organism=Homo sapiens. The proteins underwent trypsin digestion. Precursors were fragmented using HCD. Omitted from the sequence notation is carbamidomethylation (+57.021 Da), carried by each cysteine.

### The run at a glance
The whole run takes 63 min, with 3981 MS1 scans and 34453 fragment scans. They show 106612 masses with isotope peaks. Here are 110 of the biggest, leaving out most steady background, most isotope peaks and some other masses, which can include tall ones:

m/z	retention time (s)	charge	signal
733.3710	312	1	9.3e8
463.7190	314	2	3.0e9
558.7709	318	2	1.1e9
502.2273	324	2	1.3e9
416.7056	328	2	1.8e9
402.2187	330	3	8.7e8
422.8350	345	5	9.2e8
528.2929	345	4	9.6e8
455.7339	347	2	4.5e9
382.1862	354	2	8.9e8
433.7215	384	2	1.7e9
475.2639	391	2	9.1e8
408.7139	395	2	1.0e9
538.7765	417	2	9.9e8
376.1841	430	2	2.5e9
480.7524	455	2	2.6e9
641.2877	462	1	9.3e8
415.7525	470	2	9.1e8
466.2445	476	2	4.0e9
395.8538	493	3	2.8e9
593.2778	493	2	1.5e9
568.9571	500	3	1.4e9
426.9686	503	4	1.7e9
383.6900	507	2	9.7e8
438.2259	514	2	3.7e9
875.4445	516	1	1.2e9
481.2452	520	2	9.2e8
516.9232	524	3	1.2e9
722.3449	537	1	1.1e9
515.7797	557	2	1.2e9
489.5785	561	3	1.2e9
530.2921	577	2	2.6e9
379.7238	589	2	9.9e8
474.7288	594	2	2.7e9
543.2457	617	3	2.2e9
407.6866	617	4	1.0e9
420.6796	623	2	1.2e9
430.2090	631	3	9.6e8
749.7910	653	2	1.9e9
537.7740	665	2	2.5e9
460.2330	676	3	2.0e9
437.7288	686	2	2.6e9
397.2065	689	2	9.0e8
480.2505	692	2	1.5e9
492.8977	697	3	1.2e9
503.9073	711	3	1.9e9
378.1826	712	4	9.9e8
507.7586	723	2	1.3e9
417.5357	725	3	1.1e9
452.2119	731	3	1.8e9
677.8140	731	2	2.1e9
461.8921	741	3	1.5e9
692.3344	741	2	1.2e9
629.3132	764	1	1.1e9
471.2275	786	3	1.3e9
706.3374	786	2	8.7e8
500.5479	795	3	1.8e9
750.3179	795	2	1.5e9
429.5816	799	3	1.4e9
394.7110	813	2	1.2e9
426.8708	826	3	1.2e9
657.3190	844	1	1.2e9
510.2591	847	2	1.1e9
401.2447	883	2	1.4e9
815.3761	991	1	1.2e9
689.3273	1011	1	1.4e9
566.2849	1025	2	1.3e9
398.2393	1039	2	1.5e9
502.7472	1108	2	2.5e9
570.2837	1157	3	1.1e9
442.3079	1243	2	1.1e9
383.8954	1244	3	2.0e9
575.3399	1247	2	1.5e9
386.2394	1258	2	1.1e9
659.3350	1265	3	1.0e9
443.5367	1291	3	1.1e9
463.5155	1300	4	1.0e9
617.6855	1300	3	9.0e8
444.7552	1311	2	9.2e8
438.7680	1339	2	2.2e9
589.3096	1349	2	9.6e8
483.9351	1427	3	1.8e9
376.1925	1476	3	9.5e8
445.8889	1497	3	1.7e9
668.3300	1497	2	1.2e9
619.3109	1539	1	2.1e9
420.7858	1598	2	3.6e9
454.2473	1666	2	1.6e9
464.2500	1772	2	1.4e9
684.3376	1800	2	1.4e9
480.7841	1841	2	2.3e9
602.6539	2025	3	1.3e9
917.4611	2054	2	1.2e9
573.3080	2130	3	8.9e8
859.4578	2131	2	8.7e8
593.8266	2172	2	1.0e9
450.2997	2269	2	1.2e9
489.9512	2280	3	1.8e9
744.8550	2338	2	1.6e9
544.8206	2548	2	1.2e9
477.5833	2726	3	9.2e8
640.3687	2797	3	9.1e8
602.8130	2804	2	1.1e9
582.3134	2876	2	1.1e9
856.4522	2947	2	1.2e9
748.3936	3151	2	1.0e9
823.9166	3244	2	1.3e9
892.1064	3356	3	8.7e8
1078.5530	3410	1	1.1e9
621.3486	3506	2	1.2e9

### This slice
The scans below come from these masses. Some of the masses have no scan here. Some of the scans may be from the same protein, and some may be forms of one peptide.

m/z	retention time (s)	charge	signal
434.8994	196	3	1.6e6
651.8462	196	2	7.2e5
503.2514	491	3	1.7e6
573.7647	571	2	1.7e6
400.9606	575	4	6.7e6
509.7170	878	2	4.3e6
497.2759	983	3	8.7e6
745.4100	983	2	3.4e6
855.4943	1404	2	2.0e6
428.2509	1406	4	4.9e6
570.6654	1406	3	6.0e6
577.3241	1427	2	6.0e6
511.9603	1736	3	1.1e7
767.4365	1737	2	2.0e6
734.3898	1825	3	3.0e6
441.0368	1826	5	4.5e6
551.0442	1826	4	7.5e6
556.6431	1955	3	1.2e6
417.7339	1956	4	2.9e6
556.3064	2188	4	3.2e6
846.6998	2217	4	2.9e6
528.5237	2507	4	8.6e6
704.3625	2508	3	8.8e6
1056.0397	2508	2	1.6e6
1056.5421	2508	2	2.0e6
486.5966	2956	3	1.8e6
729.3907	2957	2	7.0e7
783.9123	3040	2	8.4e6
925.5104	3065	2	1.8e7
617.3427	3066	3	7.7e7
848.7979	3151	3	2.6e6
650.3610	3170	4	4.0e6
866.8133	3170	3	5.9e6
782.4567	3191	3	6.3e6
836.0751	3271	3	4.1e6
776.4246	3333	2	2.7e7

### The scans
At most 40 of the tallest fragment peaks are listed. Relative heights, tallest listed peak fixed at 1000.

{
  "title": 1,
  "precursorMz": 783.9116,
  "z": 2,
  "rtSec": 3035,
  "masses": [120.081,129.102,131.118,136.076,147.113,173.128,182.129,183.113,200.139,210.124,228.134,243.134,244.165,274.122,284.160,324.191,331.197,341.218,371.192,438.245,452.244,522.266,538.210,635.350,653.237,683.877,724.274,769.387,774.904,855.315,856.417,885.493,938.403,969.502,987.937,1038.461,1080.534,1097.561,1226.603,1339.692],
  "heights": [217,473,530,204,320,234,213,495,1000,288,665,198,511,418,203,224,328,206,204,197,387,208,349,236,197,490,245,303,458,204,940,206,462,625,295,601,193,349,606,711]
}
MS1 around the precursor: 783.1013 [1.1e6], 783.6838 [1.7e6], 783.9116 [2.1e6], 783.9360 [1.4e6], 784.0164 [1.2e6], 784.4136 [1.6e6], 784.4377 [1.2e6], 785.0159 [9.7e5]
Labelled peaks: 147.113 = y1 +K; 244.165 = y2 +P; 331.197 = y3 +S; 769.387 = y7; 856.417 = y8 +S; 969.502 = y9 +L; 1097.561 = y10 +Q; 1226.603 = y11 +E; 1339.692 = y12 +I; 228.134 = b2 +QV; 341.218 = b3 +I; 129.102 = y1-H2O; 1080.534 = y10-NH3; 210.124 = b2-H2O; 324.191 = b3-NH3; 200.139 = a2; 774.904 = precursor-H2O++; 243.134 = IE internal; 371.192 = IEQ internal; 120.081 = F immonium
Proposed peptides:
1. QVIEQLSSGFFSPK, very strong, 99%
From: Glycogen phosphorylase, muscle form (PYGM, P11217)
Further peaks fit a co-eluting peptide: LCTVATLRETYGEMADCCAK (3+), giving 274.122 = b2; 538.210 = y4; 653.237 = y5; 724.274 = y6; 855.315 = y7

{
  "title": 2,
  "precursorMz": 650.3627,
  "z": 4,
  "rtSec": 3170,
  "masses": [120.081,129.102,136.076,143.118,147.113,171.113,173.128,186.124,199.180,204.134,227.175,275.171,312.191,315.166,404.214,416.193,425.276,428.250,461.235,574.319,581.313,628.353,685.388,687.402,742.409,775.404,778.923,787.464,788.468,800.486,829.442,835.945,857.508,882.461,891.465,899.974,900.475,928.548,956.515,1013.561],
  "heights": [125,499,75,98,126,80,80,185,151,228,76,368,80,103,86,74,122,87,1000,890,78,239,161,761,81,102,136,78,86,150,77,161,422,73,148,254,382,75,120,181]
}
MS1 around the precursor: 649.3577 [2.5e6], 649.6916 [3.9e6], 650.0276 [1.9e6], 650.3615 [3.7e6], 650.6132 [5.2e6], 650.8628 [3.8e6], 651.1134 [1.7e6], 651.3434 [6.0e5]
Labelled peaks: 147.113 = y1 +K; 204.134 = y2 +G; 275.171 = y3 +A; 404.214 = y4 +E; 461.235 = y5 +G; 574.319 = y6 +L; 687.402 = y7 +L; 800.486 = y8 +L; 857.508 = y9 +G; 928.548 = y10 +A; 186.124 = b2 +GK; 315.166 = b3 +E; 428.250 = b4 +L; 685.388 = b7 +SGL; 742.409 = b8 +G; 829.442 = b9 +S; 900.475 = b10 +A; 1013.561 = b11 +L; 628.353 = b13++ +KN; 778.923 = b16++ +PFG; 835.945 = b17++ +N; 581.313 = b18+++ +A; 899.974 = b19++ +G; 956.515 = b20++ +L; 129.102 = y1-H2O; 882.461 = b10-H2O; 891.465 = b19-NH3++; 143.118 = GL-CO internal; 171.113 = GL internal; 199.180 = LL-CO internal; 227.175 = LL internal; 416.193 = NPFG internal; 120.081 = F immonium
Proposed peptides:
1. GKELSGLGSALKNPFGNAGLLLGEAGK, very strong, 99%
From: Very long-chain specific acyl-CoA dehydrogenase, mitochondrial (ACADVL, P49748)

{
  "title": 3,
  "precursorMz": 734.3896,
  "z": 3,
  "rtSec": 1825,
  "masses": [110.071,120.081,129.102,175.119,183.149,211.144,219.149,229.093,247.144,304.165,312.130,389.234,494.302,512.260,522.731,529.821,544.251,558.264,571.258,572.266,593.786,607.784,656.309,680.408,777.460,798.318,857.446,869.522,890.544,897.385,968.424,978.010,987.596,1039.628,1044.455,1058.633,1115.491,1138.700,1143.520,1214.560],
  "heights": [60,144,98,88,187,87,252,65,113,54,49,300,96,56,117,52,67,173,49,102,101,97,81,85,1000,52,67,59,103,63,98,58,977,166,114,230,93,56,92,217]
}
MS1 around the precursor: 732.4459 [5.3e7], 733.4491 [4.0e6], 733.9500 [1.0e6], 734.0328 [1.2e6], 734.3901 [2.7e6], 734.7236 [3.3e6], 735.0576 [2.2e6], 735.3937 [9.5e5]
Labelled peaks: 175.119 = y1 +R; 680.408 = y5; 777.460 = y6 +P; 389.234 = y6++; 890.544 = y7 +L; 987.596 = y8 +P; 494.302 = y8++; 1058.633 = y9 +A; 529.821 = y9++; 978.010 = y17++; 247.144 = b2 +VF; 304.165 = b3 +G; 512.260 = b5 +AH; 1044.455 = b9; 522.731 = b9++; 1143.520 = b10 +V; 572.266 = b10++; 1214.560 = b11 +A; 607.784 = b11++; 656.309 = b12++ +P; 219.149 = a2; 183.149 = PL-CO internal; 211.144 = PL internal; 110.071 = H immonium; 120.081 = F immonium
Proposed peptides:
1. VFGAHKDCEVAPLPTIYKR, very strong, 99%
From: Tripartite motif-containing protein 54 (TRIM54, Q9BYV2)

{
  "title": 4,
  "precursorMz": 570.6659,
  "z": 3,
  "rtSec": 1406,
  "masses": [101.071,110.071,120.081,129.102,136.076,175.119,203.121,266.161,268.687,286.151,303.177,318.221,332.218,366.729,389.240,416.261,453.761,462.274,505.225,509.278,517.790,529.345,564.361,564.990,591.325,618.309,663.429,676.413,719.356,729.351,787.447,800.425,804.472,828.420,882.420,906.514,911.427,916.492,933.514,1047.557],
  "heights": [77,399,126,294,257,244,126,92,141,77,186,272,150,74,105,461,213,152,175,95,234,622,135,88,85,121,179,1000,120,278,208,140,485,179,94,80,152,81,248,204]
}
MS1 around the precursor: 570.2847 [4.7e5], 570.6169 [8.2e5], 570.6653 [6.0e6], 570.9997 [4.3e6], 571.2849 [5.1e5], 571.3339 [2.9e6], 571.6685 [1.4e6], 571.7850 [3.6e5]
Labelled peaks: 175.119 = y1 +R; 303.177 = y2 +Q; 416.261 = y3 +L; 529.345 = y4 +L; 676.413 = y5 +F; 804.472 = y6 +Q; 933.514 = y7 +E; 1047.557 = y8 +N; 266.161 = b2 +HK; 564.361 = b5 +KGI; 663.429 = b6 +V; 332.218 = b6++; 389.240 = b7++ +N; 906.514 = b8 +E; 453.761 = b8++; 517.790 = b9++ +Q; 591.325 = b10++ +F; 286.151 = y2-NH3; 787.447 = y6-NH3; 916.492 = y7-NH3; 509.278 = b9-NH3++; 564.990 = precursor-NH3+++; 101.071 = Q immonium; 110.071 = H immonium; 120.081 = F immonium
Proposed peptides:
1. HKKGIVNEQFLLQR, very strong, 99%
From: Very long-chain specific acyl-CoA dehydrogenase, mitochondrial (ACADVL, P49748)

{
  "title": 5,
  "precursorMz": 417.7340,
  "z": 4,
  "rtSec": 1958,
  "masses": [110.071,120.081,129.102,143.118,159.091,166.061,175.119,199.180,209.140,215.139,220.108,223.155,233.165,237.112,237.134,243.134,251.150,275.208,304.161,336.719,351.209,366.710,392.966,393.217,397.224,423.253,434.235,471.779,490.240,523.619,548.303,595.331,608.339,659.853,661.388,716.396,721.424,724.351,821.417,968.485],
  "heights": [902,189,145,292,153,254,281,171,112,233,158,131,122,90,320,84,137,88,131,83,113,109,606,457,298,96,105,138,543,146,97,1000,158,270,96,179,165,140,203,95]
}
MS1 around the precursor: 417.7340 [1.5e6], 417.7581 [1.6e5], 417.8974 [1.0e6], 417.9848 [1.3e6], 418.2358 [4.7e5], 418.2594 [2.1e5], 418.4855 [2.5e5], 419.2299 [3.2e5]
Labelled peaks: 175.119 = y1 +R; 304.161 = y2 +E; 490.240 = y3 +W; 724.351 = y5 +PH; 595.331 = y9++; 397.224 = y9+++; 659.853 = y10++ +E; 716.396 = y11++ +L; 523.619 = y12+++ +H; 392.966 = y12++++; 237.134 = b2 +VH; 237.112 = y3-NH3++; 209.140 = a2; 215.139 = LE-CO internal; 223.155 = HL-CO internal; 243.134 = LE internal; 251.150 = HL internal; 110.071 = H immonium; 159.091 = W immonium; 393.217 = y12++++ iso1
Proposed peptides:
1. VHLEPVRIPHWER, very strong, 99%
From: Carboxypeptidase Q (CPQ, Q9Y646)

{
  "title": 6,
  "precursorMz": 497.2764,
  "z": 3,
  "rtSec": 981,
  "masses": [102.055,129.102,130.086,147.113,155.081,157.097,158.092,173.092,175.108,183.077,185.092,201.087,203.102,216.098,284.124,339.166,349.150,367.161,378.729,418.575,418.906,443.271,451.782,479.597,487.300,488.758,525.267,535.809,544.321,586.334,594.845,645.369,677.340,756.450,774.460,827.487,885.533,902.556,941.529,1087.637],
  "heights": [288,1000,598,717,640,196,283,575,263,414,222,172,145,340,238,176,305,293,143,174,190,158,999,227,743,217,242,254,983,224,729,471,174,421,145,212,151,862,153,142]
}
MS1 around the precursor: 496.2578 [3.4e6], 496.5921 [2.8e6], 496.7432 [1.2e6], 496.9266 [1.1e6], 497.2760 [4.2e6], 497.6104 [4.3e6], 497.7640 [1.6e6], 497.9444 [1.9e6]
Labelled peaks: 147.113 = y1 +K; 902.556 = y7; 451.782 = y7++; 487.300 = y8++ +A; 1087.637 = y9 +N; 544.321 = y9++; 594.845 = y10++ +T; 645.369 = y11++ +T; 201.087 = b2 +EA; 129.102 = y1-H2O; 130.086 = y1-NH3; 885.533 = y7-NH3; 443.271 = y7-NH3++; 535.809 = y9-NH3++; 586.334 = y10-NH3++; 183.077 = b2-H2O; 284.124 = b3-H2O; 102.055 = a1; 173.092 = a2; 175.108 = TT-CO internal; 185.092 = TT-H2O internal; 203.102 = TT internal; 216.098 = TN internal; 756.450 = PFRLNK internal
Proposed peptides:
1. EATTNAPFRLNKK, very strong, 99%
From: Leukocyte elastase inhibitor (SERPINB1, P30740)

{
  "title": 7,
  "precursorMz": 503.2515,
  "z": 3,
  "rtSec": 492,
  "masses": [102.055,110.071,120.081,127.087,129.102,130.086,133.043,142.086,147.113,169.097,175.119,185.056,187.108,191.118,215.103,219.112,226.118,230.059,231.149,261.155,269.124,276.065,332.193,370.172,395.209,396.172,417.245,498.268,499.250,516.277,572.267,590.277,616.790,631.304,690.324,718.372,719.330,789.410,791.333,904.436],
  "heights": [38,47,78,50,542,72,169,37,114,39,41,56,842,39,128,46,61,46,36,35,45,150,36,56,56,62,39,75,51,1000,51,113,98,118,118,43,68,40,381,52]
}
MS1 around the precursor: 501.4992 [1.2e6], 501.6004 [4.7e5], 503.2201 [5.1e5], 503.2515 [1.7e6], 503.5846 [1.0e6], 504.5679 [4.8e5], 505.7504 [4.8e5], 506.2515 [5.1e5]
Labelled peaks: 147.113 = y1 +K; 261.155 = y2 +N; 332.193 = y3 +A; 590.277 = y5 +EE; 718.372 = y6 +K; 789.410 = y7 +A; 395.209 = y7++; 904.436 = y8 +D; 616.790 = y11++ +AEQ; 690.324 = y12++ +F; 719.330 = b6; 129.102 = y1-H2O; 130.086 = y1-NH3; 572.267 = y5-H2O; 102.055 = E immonium; 120.081 = F immonium
Proposed peptides:
1. KFAEQDAKEEANK, very strong, 99%
From: Peptidyl-prolyl cis-trans isomerase FKBP5 (FKBP5, Q13451)

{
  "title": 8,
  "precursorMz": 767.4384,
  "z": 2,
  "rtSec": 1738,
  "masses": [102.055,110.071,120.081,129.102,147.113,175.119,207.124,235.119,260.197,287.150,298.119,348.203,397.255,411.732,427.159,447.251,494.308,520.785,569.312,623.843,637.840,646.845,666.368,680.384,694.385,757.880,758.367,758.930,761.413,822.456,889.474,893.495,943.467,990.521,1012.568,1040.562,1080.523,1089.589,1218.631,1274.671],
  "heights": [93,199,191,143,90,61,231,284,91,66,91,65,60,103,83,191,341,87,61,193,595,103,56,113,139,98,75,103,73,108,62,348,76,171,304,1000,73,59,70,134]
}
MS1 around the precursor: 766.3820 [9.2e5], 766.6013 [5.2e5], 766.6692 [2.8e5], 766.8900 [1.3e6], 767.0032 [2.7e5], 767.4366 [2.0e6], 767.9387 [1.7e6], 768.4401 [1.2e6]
Labelled peaks: 147.113 = y1 +K; 260.197 = y2 +I; 397.255 = y3 +H; 494.308 = y4 +P; 666.368 = b6; 822.456 = b8 +GV; 411.732 = b8++; 893.495 = b9 +A; 447.251 = b9++; 1040.562 = b10 +F; 520.785 = b10++; 569.312 = b11++ +P; 1274.671 = b12 +H; 637.840 = b12++; 694.385 = b13++ +I; 129.102 = y1-H2O; 1012.568 = a10; 207.124 = PH-CO internal; 235.119 = PH internal; 348.203 = PHI internal; 110.071 = H immonium; 120.081 = F immonium
Proposed peptides:
1. RANPQVGVAFPHIK, very strong, 99%
From: X-ray repair cross-complementing protein 5 (XRCC5, P13010)

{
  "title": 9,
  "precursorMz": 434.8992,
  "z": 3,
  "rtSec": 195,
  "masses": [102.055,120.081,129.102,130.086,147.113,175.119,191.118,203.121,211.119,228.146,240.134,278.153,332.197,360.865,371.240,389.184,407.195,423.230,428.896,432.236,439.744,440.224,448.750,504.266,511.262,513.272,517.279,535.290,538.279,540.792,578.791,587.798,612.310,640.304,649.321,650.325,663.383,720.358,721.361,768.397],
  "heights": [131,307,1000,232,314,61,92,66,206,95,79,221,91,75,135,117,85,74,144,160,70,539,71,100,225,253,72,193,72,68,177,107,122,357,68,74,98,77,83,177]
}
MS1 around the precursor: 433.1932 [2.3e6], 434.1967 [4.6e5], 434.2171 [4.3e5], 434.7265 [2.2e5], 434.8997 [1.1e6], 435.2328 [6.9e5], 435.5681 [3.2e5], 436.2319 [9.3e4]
Labelled peaks: 147.113 = y1 +K; 278.153 = y2 +M; 407.195 = y3 +E; 535.290 = y4 +K; 663.383 = y5 +K; 332.197 = y5++; 432.236 = y7++ +AE; 538.279 = y9++ +PD; 228.146 = b2 +AR; 440.224 = b4 +PD; 511.262 = b5 +A; 640.304 = b6 +E; 768.397 = b7 +K; 448.750 = b8++ +K; 513.272 = b9++ +E; 578.791 = b10++ +M; 129.102 = y1-H2O; 130.086 = y1-NH3; 389.184 = y3-H2O; 517.279 = y4-H2O; 423.230 = y7-H2O++; 211.119 = b2-NH3; 439.744 = b8-H2O++; 504.266 = b9-H2O++; 612.310 = a6; 428.896 = precursor-H2O+++; 102.055 = E immonium
Proposed peptides:
1. ARPDAEKKEMK, very strong, 99%
From: Actin-related protein 2/3 complex subunit 2 (ARPC2, O15144)

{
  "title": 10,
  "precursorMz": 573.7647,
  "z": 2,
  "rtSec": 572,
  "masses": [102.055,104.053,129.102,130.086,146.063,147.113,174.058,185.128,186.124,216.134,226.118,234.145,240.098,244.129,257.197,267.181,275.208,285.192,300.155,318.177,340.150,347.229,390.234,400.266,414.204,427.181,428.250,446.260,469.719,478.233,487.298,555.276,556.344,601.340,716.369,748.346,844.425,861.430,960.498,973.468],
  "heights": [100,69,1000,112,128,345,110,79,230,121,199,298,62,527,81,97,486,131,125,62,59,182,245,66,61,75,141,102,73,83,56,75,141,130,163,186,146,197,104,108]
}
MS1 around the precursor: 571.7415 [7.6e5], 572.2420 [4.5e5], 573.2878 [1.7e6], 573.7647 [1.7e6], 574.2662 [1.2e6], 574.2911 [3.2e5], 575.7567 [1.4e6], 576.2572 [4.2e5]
Labelled peaks: 147.113 = y1 +K; 400.266 = y3 +PR; 487.298 = y4 +S; 601.340 = y5 +N; 716.369 = y6 +D; 844.425 = y7 +Q; 973.468 = y8 +E; 174.058 = b1 +[Acetyl]-M; 129.102 = y1-H2O; 130.086 = y1-NH3; 414.204 = y7-NH3++; 478.233 = y8-H2O++; 146.063 = a1; 102.055 = E immonium; 104.053 = M immonium
Proposed peptides:
1. [Acetyl]-MEQDNSPRK, very strong, 99%
From: Protein phosphatase 1 regulatory subunit 1A (PPP1R1A, Q13522)

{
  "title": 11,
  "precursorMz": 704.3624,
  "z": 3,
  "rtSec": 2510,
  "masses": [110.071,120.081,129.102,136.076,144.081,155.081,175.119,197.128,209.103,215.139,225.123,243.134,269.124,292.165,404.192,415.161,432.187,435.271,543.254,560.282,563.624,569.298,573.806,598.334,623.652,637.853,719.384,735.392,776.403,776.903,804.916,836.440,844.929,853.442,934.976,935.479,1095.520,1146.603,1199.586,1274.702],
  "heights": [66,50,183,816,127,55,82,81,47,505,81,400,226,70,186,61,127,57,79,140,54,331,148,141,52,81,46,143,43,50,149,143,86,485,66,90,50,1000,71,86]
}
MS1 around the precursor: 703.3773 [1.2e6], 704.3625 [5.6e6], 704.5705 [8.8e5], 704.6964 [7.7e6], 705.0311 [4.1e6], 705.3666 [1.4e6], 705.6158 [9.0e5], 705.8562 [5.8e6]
Labelled peaks: 175.119 = y1 +R; 435.271 = y3 +FL; 598.334 = y4 +Y; 735.392 = y5 +H; 836.440 = y6 +T; 1146.603 = y9 +PNV; 573.806 = y9++; 1274.702 = y10 +K; 637.853 = y10++; 719.384 = y11++ +Y; 776.403 = y12++ +N; 804.916 = y13++ +G; 853.442 = y14++ +P; 569.298 = y14+++; 934.976 = y15++ +Y; 623.652 = y15+++; 243.134 = b2 +EL; 844.929 = y14-NH3++; 225.123 = b2-H2O; 215.139 = a2; 155.081 = PG internal; 269.124 = PGN internal; 292.165 = YK internal; 432.187 = YPGN internal; 560.282 = PGNYK internal; 110.071 = H immonium; 120.081 = F immonium; 136.076 = Y immonium; 776.903 = y12++ iso1; 935.479 = y15++ iso1
Proposed peptides:
1. ELYPGNYKPNVTHYFLR, very strong, 99%
From: NAD-dependent protein deacetylase sirtuin-3, mitochondrial (SIRT3, Q9NTG7)

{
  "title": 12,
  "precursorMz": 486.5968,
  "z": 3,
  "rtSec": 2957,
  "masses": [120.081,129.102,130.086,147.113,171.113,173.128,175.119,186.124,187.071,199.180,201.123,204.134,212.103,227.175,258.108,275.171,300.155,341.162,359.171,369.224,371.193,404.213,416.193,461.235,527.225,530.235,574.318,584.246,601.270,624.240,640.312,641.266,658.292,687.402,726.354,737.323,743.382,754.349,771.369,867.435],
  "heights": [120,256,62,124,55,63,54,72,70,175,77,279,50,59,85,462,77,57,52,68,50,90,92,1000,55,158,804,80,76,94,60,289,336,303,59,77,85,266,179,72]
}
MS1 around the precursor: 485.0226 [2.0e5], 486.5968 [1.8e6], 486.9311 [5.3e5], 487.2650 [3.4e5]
Compared with scan 2, this peptide measures about 1140.65 Da lighter. The peaks in common include scan 2's y1, y2, y3, y4, y5, y6 and y7.
Labelled peaks: 147.113 = y1 +K; 204.134 = y2 +G; 275.171 = y3 +A; 404.213 = y4 +E; 461.235 = y5 +G; 574.318 = y6 +L; 687.402 = y7 +L; 212.103 = b2 +NP; 359.171 = b3 +F; 416.193 = b4 +G; 530.235 = b5 +N; 601.270 = b6 +A; 658.292 = b7 +G; 771.369 = b8 +L; 129.102 = y1-H2O; 130.086 = y1-NH3; 186.124 = y2-H2O; 341.162 = b3-H2O; 584.246 = b6-NH3; 641.266 = b7-NH3; 754.349 = b8-NH3; 867.435 = b9-NH3; 743.382 = a8; 171.113 = GL internal; 187.071 = GE internal; 199.180 = LL-CO internal; 227.175 = LL internal; 258.108 = GEA internal; 300.155 = LGE internal; 371.193 = LGEA internal; 120.081 = F immonium
Proposed peptides:
1. NPFGNAGLLLGEAGK, very strong, 99%
From: Very long-chain specific acyl-CoA dehydrogenase, mitochondrial (ACADVL, P49748)

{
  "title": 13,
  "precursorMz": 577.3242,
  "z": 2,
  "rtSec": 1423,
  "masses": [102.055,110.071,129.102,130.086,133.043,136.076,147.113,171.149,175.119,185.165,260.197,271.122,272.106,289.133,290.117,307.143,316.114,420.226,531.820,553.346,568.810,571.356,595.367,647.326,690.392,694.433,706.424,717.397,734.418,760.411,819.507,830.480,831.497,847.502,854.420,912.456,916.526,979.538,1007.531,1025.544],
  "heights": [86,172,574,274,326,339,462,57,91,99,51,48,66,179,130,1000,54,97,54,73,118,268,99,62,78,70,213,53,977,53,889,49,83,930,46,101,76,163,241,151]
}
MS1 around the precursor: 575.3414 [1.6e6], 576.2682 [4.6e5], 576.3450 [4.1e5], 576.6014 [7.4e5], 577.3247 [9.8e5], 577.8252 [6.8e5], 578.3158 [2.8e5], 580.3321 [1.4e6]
Labelled peaks: 147.113 = y1 +K; 307.143 = y2 +C; 420.226 = y3 +I; 571.356 = b5; 734.418 = b6 +Y; 847.502 = b7 +I; 1007.531 = b8 +C; 129.102 = y1-H2O; 130.086 = y1-NH3; 289.133 = y2-H2O; 290.117 = y2-NH3; 553.346 = b5-H2O; 717.397 = b6-NH3; 830.480 = b7-NH3; 706.424 = a6; 819.507 = a7; 979.538 = a8; 568.810 = precursor-NH3++; 133.043 = C(cam) immonium; 136.076 = Y immonium
Proposed peptides:
1. RLLSTYICK, very strong, 99%
From: Exocyst complex component 7 (EXOC7, Q9UPT5)

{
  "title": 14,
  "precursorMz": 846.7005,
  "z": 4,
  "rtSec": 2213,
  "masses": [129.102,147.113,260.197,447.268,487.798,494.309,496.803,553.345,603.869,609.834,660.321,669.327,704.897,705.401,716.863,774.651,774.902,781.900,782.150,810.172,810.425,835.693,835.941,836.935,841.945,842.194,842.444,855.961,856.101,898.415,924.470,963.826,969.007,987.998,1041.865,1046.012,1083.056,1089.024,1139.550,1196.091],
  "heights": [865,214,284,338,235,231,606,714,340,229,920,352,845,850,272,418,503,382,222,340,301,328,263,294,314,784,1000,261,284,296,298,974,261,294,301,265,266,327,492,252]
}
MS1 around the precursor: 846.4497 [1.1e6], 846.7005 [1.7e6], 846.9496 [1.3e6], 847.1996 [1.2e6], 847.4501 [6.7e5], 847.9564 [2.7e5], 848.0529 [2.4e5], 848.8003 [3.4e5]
Labelled peaks: 147.113 = y1 +K; 260.197 = y2 +L; 494.309 = y4 +PH; 705.401 = y6 +PN; 487.798 = y8++ +RI; 609.834 = y10++ +ED; 836.935 = y14++; 987.998 = y17++ +QSS; 1089.024 = y19++ +SD; 1139.550 = y20++ +T; 1196.091 = y21++ +L; 447.268 = b8++; 496.803 = b9++ +V; 553.345 = b10++ +L; 603.869 = b11++ +T; 704.897 = b13++ +SD; 855.961 = b16++ +QSS; 969.007 = b18++ +PE; 1083.056 = b20++ +ID; 963.826 = b26+++; 1041.865 = b28+++ +PH; 129.102 = y1-H2O; 841.945 = precursor-H2O++++; 842.194 = precursor-NH3++++; 842.444 = precursor-NH3++++ iso1
Proposed peptides:
1. RRPTPATLVLTSDQSSPEIDEDRIPNPHLK isolated at M+1, strong, 90%
From: Protein phosphatase 1 regulatory subunit 1A (PPP1R1A, Q13522)

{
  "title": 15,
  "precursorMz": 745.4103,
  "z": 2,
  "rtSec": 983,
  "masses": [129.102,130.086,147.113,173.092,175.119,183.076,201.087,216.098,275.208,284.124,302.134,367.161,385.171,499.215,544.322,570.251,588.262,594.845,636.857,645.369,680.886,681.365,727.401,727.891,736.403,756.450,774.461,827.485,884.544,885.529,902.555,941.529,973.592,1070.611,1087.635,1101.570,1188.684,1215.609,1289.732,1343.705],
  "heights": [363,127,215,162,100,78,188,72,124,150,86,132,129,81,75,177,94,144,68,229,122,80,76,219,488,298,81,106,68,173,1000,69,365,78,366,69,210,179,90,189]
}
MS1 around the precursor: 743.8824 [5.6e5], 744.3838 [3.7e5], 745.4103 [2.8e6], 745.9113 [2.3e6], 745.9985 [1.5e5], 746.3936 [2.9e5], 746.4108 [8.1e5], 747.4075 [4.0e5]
Same neutral mass as scan 6, at another charge and at about the same time. Recurring here: scan 6's b2, y1, y7, y9, y9++, y10++ and y11++.
Labelled peaks: 147.113 = y1 +K; 275.208 = y2 +K; 902.555 = y7; 973.592 = y8 +A; 1087.635 = y9 +N; 544.322 = y9++; 1188.684 = y10 +T; 594.845 = y10++; 1289.732 = y11 +T; 645.369 = y11++; 680.886 = y12++ +A; 201.087 = b2 +EA; 302.134 = b3 +T; 588.262 = b6 +TNA; 1101.570 = b10; 1215.609 = b11 +N; 1343.705 = b12 +K; 129.102 = y1-H2O; 130.086 = y1-NH3; 885.529 = y7-NH3; 1070.611 = y9-NH3; 636.857 = y11-NH3++; 183.076 = b2-H2O; 284.124 = b3-H2O; 385.171 = b4-H2O; 499.215 = b5-H2O; 570.251 = b6-H2O; 173.092 = a2; 736.403 = precursor-H2O++; 216.098 = TN internal; 756.450 = PFRLNK internal
Proposed peptides:
1. EATTNAPFRLNKK, very strong, 99%
From: Leukocyte elastase inhibitor (SERPINB1, P30740)

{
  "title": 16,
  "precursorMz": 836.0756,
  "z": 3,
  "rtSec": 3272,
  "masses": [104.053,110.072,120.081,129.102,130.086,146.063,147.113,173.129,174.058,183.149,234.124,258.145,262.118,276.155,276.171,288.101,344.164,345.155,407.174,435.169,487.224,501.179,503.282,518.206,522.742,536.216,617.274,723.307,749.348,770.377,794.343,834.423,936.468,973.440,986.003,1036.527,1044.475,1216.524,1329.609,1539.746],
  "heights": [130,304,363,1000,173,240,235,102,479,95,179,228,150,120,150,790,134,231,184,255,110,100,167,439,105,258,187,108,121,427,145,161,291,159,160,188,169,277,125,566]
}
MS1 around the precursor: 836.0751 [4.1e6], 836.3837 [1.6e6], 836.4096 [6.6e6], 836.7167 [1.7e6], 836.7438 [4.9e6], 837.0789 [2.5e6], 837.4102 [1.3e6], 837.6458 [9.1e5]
Labelled peaks: 147.113 = y1 +K; 276.155 = y2 +E; 503.282 = y4 +NL; 749.348 = y6 +MD; 973.440 = y8 +HS; 487.224 = y8++; 1044.475 = y9 +A; 522.742 = y9++; 1216.524 = y11 +GD; 1329.609 = y12 +L; 1539.746 = y14 +PL; 770.377 = y14++; 834.423 = y15++ +K; 936.468 = y17++ +GF; 986.003 = y18++ +V; 1036.527 = y19++ +T; 174.058 = b1 +[Acetyl]-M; 288.101 = b2 +N; 435.169 = b3 +F; 536.216 = b4 +T; 129.102 = y1-H2O; 130.086 = y1-NH3; 258.145 = y2-H2O; 518.206 = b4-H2O; 617.274 = b5-H2O; 146.063 = a1; 407.174 = a3; 234.124 = NF-CO internal; 262.118 = NF internal; 276.171 = FK internal; 104.053 = M immonium; 110.072 = H immonium; 120.081 = F immonium
Proposed peptides:
1. [Acetyl]-MNFTVGFKPLLGDAHSMDNLEK, very strong, 99%
From: Tripartite motif-containing protein 54 (TRIM54, Q9BYV2)

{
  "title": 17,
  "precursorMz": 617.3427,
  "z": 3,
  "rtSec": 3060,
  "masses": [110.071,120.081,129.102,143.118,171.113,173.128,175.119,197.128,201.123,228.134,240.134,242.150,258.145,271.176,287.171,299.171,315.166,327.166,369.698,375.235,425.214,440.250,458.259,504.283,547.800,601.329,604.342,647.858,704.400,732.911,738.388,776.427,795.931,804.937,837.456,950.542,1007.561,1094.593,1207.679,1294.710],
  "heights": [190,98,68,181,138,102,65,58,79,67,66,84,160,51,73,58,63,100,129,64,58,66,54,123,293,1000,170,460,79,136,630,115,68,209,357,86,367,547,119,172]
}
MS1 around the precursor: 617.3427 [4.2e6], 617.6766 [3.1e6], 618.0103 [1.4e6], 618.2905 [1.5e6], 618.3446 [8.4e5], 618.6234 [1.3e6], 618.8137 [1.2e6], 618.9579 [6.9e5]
Labelled peaks: 175.119 = y1 +R; 375.235 = y3 +LS; 601.329 = y5 +PE; 738.388 = y6 +H; 369.698 = y6++; 837.456 = y7 +V; 950.542 = y8 +L; 1007.561 = y9 +G; 1094.593 = y10 +S; 547.800 = y10++; 1207.679 = y11 +L; 604.342 = y11++; 1294.710 = y12 +S; 647.858 = y12++; 704.400 = y13++ +L; 732.911 = y14++ +G; 776.427 = y15++ +S; 804.937 = y16++ +G; 242.150 = b3 +AGL; 299.171 = b4 +G; 795.931 = y16-H2O++; 425.214 = b6-H2O; 271.176 = a4; 143.118 = GL-CO internal; 171.113 = GL internal; 173.128 = LS-CO internal; 201.123 = LS internal; 228.134 = GLG internal; 240.134 = LGS-H2O internal; 258.145 = LGS internal; 315.166 = GLGS internal; 110.071 = H immonium
Proposed peptides:
1. AGLGSGLSLSGLVHPELSR, very strong, 99%
From: Very long-chain specific acyl-CoA dehydrogenase, mitochondrial (ACADVL, P49748)

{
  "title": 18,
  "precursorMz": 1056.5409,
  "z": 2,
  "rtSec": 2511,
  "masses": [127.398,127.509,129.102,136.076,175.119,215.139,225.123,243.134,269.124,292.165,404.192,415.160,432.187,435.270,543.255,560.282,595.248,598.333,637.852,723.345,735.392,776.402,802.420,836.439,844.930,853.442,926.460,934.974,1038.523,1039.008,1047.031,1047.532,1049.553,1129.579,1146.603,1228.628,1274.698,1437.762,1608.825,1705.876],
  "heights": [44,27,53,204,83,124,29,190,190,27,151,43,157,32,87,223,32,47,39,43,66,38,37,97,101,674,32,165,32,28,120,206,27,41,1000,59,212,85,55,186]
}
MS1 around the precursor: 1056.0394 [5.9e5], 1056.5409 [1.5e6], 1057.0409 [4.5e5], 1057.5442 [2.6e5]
Labelled peaks: 175.119 = y1 +R; 435.270 = y3 +FL; 598.333 = y4 +Y; 735.392 = y5 +H; 836.439 = y6 +T; 1049.553 = y8 +NV; 1146.603 = y9 +P; 1274.698 = y10 +K; 637.852 = y10++; 1437.762 = y11 +Y; 776.402 = y12++ +N; 1608.825 = y13 +G; 1705.876 = y14 +P; 853.442 = y14++; 934.974 = y15++ +Y; 243.134 = b2 +EL; 1129.579 = y9-NH3; 844.930 = y14-NH3++; 926.460 = y15-NH3++; 225.123 = b2-H2O; 215.139 = a2; 1047.031 = precursor-H2O++; 1047.532 = precursor-NH3++; 269.124 = PGN internal; 292.165 = YK internal; 432.187 = YPGN internal; 560.282 = PGNYK internal; 136.076 = Y immonium
Proposed peptides:
1. ELYPGNYKPNVTHYFLR isolated at M+1, very strong, 99%
From: NAD-dependent protein deacetylase sirtuin-3, mitochondrial (SIRT3, Q9NTG7)

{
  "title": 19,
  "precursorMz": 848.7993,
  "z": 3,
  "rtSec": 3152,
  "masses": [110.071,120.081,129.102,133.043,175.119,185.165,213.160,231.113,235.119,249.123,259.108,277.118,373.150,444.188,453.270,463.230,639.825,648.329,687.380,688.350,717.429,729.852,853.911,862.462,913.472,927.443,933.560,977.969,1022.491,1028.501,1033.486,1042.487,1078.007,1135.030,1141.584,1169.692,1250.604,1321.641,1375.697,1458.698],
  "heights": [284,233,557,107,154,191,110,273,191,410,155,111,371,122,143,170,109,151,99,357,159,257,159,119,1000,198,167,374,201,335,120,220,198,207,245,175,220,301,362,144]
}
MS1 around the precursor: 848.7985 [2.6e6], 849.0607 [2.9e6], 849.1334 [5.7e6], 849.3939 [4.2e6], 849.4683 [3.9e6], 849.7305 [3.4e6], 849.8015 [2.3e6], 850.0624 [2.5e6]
Labelled peaks: 175.119 = y1 +R; 687.380 = y6; 913.472 = y8 +PE; 1028.501 = y9 +D; 1141.584 = y10 +L; 639.825 = y11++ +H; 1375.697 = y12 +P; 688.350 = y12++; 717.429 = b6; 1169.692 = b10; 453.270 = PLLE internal; 463.230 = PHLD internal; 110.071 = H immonium; 120.081 = F immonium
Proposed peptides:
1. KIQFTVPLLEPHLDPEAAEQIR, strong, 90%
From: Protein phosphatase 1 regulatory subunit 1A (PPP1R1A, Q13522)

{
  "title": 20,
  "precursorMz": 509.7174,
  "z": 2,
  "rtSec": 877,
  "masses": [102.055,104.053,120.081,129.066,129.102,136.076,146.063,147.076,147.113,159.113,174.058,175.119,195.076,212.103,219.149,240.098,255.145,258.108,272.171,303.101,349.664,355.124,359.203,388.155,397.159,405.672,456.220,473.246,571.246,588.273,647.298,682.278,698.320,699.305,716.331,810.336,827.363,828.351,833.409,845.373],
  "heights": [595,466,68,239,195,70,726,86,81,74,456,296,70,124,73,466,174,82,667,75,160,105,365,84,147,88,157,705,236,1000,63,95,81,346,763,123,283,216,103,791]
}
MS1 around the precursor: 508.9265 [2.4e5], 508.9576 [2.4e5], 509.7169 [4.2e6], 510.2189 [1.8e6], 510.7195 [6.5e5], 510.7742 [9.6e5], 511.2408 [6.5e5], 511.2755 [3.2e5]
Relative to scan 10, this peptide measures about 128.09 Da lighter. Shared peaks include scan 10's b1. Moved by the same mass: scan 10's y3 to 272.171 (y2 here), y4 to 359.203 (y3 here), y5 to 473.246 (y4 here), y6 to 588.273 (y5 here), y7 to 716.331 (y6 here).
Labelled peaks: 175.119 = y1 +R; 272.171 = y2 +P; 359.203 = y3 +S; 473.246 = y4 +N; 588.273 = y5 +D; 716.331 = y6 +Q; 845.373 = y7 +E; 174.058 = b1 +[Acetyl]-M; 303.101 = b2 +E; 255.145 = y2-NH3; 456.220 = y4-NH3; 571.246 = y5-NH3; 698.320 = y6-H2O; 699.305 = y6-NH3; 349.664 = y6-H2O++; 827.363 = y7-H2O; 828.351 = y7-NH3; 146.063 = a1; 240.098 = EQ-H2O internal; 258.108 = EQ internal; 102.055 = E immonium; 104.053 = M immonium
Proposed peptides:
1. [Acetyl]-MEQDNSPR, very strong, 99%
From: Protein phosphatase 1 regulatory subunit 1A (PPP1R1A, Q13522)

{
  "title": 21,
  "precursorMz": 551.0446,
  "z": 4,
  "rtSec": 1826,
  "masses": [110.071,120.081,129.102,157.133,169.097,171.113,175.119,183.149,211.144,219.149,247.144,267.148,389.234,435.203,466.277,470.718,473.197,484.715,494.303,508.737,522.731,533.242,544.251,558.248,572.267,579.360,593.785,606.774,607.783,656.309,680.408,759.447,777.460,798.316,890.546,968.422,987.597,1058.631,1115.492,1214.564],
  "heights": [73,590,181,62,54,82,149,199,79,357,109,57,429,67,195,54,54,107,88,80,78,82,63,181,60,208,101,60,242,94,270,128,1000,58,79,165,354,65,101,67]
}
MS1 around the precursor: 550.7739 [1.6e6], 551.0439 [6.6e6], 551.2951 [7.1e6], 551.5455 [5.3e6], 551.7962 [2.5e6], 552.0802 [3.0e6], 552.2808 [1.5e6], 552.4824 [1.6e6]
Same neutral mass as scan 3, at another charge and at about the same time. Shared peaks include that scan's y1, y5, y6, y6++, y7, y8, y8++ and y9.
Labelled peaks: 175.119 = y1 +R; 466.277 = y3 +YK; 579.360 = y4 +I; 680.408 = y5 +T; 777.460 = y6 +P; 389.234 = y6++; 890.546 = y7 +L; 987.597 = y8 +P; 494.303 = y8++; 1058.631 = y9 +A; 247.144 = b2 +VF; 522.731 = b9++; 572.267 = b10++ +V; 1214.564 = b11 +A; 607.783 = b11++; 656.309 = b12++ +P; 759.447 = y6-H2O; 219.149 = a2; 169.097 = AP internal; 171.113 = VA internal; 183.149 = PL-CO internal; 211.144 = PL internal; 110.071 = H immonium; 120.081 = F immonium
Proposed peptides:
1. VFGAHKDCEVAPLPTIYKR, very strong, 99%
From: Tripartite motif-containing protein 54 (TRIM54, Q9BYV2)

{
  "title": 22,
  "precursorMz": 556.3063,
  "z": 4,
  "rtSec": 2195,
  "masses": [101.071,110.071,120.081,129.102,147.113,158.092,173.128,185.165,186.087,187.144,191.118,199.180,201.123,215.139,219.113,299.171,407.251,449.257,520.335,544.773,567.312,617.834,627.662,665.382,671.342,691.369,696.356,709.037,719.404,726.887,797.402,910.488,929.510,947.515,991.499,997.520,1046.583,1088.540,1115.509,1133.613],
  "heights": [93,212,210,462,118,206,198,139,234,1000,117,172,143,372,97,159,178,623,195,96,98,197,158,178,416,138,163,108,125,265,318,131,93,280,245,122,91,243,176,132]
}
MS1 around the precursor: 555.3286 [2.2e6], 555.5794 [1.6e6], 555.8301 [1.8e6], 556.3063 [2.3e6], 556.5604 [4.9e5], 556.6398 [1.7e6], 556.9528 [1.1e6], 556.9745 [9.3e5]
Labelled peaks: 147.113 = y1 +K; 1088.540 = y9; 544.773 = y9++; 407.251 = b3 +LRH; 520.335 = b4 +I; 129.102 = y1-H2O; 110.071 = H immonium; 120.081 = F immonium
Proposed peptides:
1. LRHIITVDGKPPTWSEFPK isolated at M+1, moderate, 70%
From: Fatty acid CoA ligase Acsl3 (ACSL3, O95573), if the peptide is right

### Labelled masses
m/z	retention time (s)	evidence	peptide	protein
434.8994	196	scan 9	ARPDAEKKEMK	ARPC2
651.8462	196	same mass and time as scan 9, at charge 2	ARPDAEKKEMK	ARPC2
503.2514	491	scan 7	KFAEQDAKEEANK	FKBP5
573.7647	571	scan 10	[Acetyl]-MEQDNSPRK	PPP1R1A
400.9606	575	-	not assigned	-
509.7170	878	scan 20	[Acetyl]-MEQDNSPR	PPP1R1A
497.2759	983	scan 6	EATTNAPFRLNKK	SERPINB1
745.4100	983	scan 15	EATTNAPFRLNKK	SERPINB1
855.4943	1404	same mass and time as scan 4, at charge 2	HKKGIVNEQFLLQR	ACADVL
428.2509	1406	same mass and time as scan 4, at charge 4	HKKGIVNEQFLLQR	ACADVL
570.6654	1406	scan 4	HKKGIVNEQFLLQR	ACADVL
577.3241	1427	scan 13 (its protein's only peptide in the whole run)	RLLSTYICK	EXOC7 (rests on one peptide)
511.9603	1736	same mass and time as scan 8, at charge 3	RANPQVGVAFPHIK	XRCC5
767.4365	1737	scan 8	RANPQVGVAFPHIK	XRCC5
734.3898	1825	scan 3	VFGAHKDCEVAPLPTIYKR	TRIM54
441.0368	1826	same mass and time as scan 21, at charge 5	VFGAHKDCEVAPLPTIYKR	TRIM54
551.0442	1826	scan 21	VFGAHKDCEVAPLPTIYKR	TRIM54
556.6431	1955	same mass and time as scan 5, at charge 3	VHLEPVRIPHWER	CPQ
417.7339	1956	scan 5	VHLEPVRIPHWER	CPQ
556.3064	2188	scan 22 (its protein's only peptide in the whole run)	LRHIITVDGKPPTWSEFPK isolated at M+1 (uncertain)	ACSL3, if the peptide is right (rests on one peptide)
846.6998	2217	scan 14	RRPTPATLVLTSDQSSPEIDEDRIPNPHLK isolated at M+1	PPP1R1A
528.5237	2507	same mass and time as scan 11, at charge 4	ELYPGNYKPNVTHYFLR	SIRT3
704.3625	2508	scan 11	ELYPGNYKPNVTHYFLR	SIRT3
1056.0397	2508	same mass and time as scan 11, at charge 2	ELYPGNYKPNVTHYFLR	SIRT3
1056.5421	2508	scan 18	ELYPGNYKPNVTHYFLR isolated at M+1	SIRT3
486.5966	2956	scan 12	NPFGNAGLLLGEAGK	ACADVL
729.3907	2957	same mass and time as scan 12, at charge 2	NPFGNAGLLLGEAGK	ACADVL
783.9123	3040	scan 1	QVIEQLSSGFFSPK	PYGM
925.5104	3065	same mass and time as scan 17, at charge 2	AGLGSGLSLSGLVHPELSR	ACADVL
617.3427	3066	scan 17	AGLGSGLSLSGLVHPELSR	ACADVL
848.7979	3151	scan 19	KIQFTVPLLEPHLDPEAAEQIR	PPP1R1A
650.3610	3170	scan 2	GKELSGLGSALKNPFGNAGLLLGEAGK	ACADVL
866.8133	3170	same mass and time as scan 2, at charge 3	GKELSGLGSALKNPFGNAGLLLGEAGK	ACADVL
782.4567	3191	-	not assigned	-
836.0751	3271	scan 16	[Acetyl]-MNFTVGFKPLLGDAHSMDNLEK	TRIM54
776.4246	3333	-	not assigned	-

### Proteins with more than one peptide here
- Scans 2, 4, 12 and 17: 4 peptides of Very long-chain specific acyl-CoA dehydrogenase, mitochondrial (ACADVL, P49748). These scans cover residues 481-507, 513-531 and 554-567 of its 655 residues.
- Scans 3, 16 and 21: 2 peptides of Tripartite motif-containing protein 54 (TRIM54, Q9BYV2). These scans cover residues 1-22 and 151-169 of its 358 residues.
- Scans 10, 14, 19 and 20: 4 peptides of Protein phosphatase 1 regulatory subunit 1A (PPP1R1A, Q13522). These scans cover residues 1-30 and 32-61 of its 171 residues.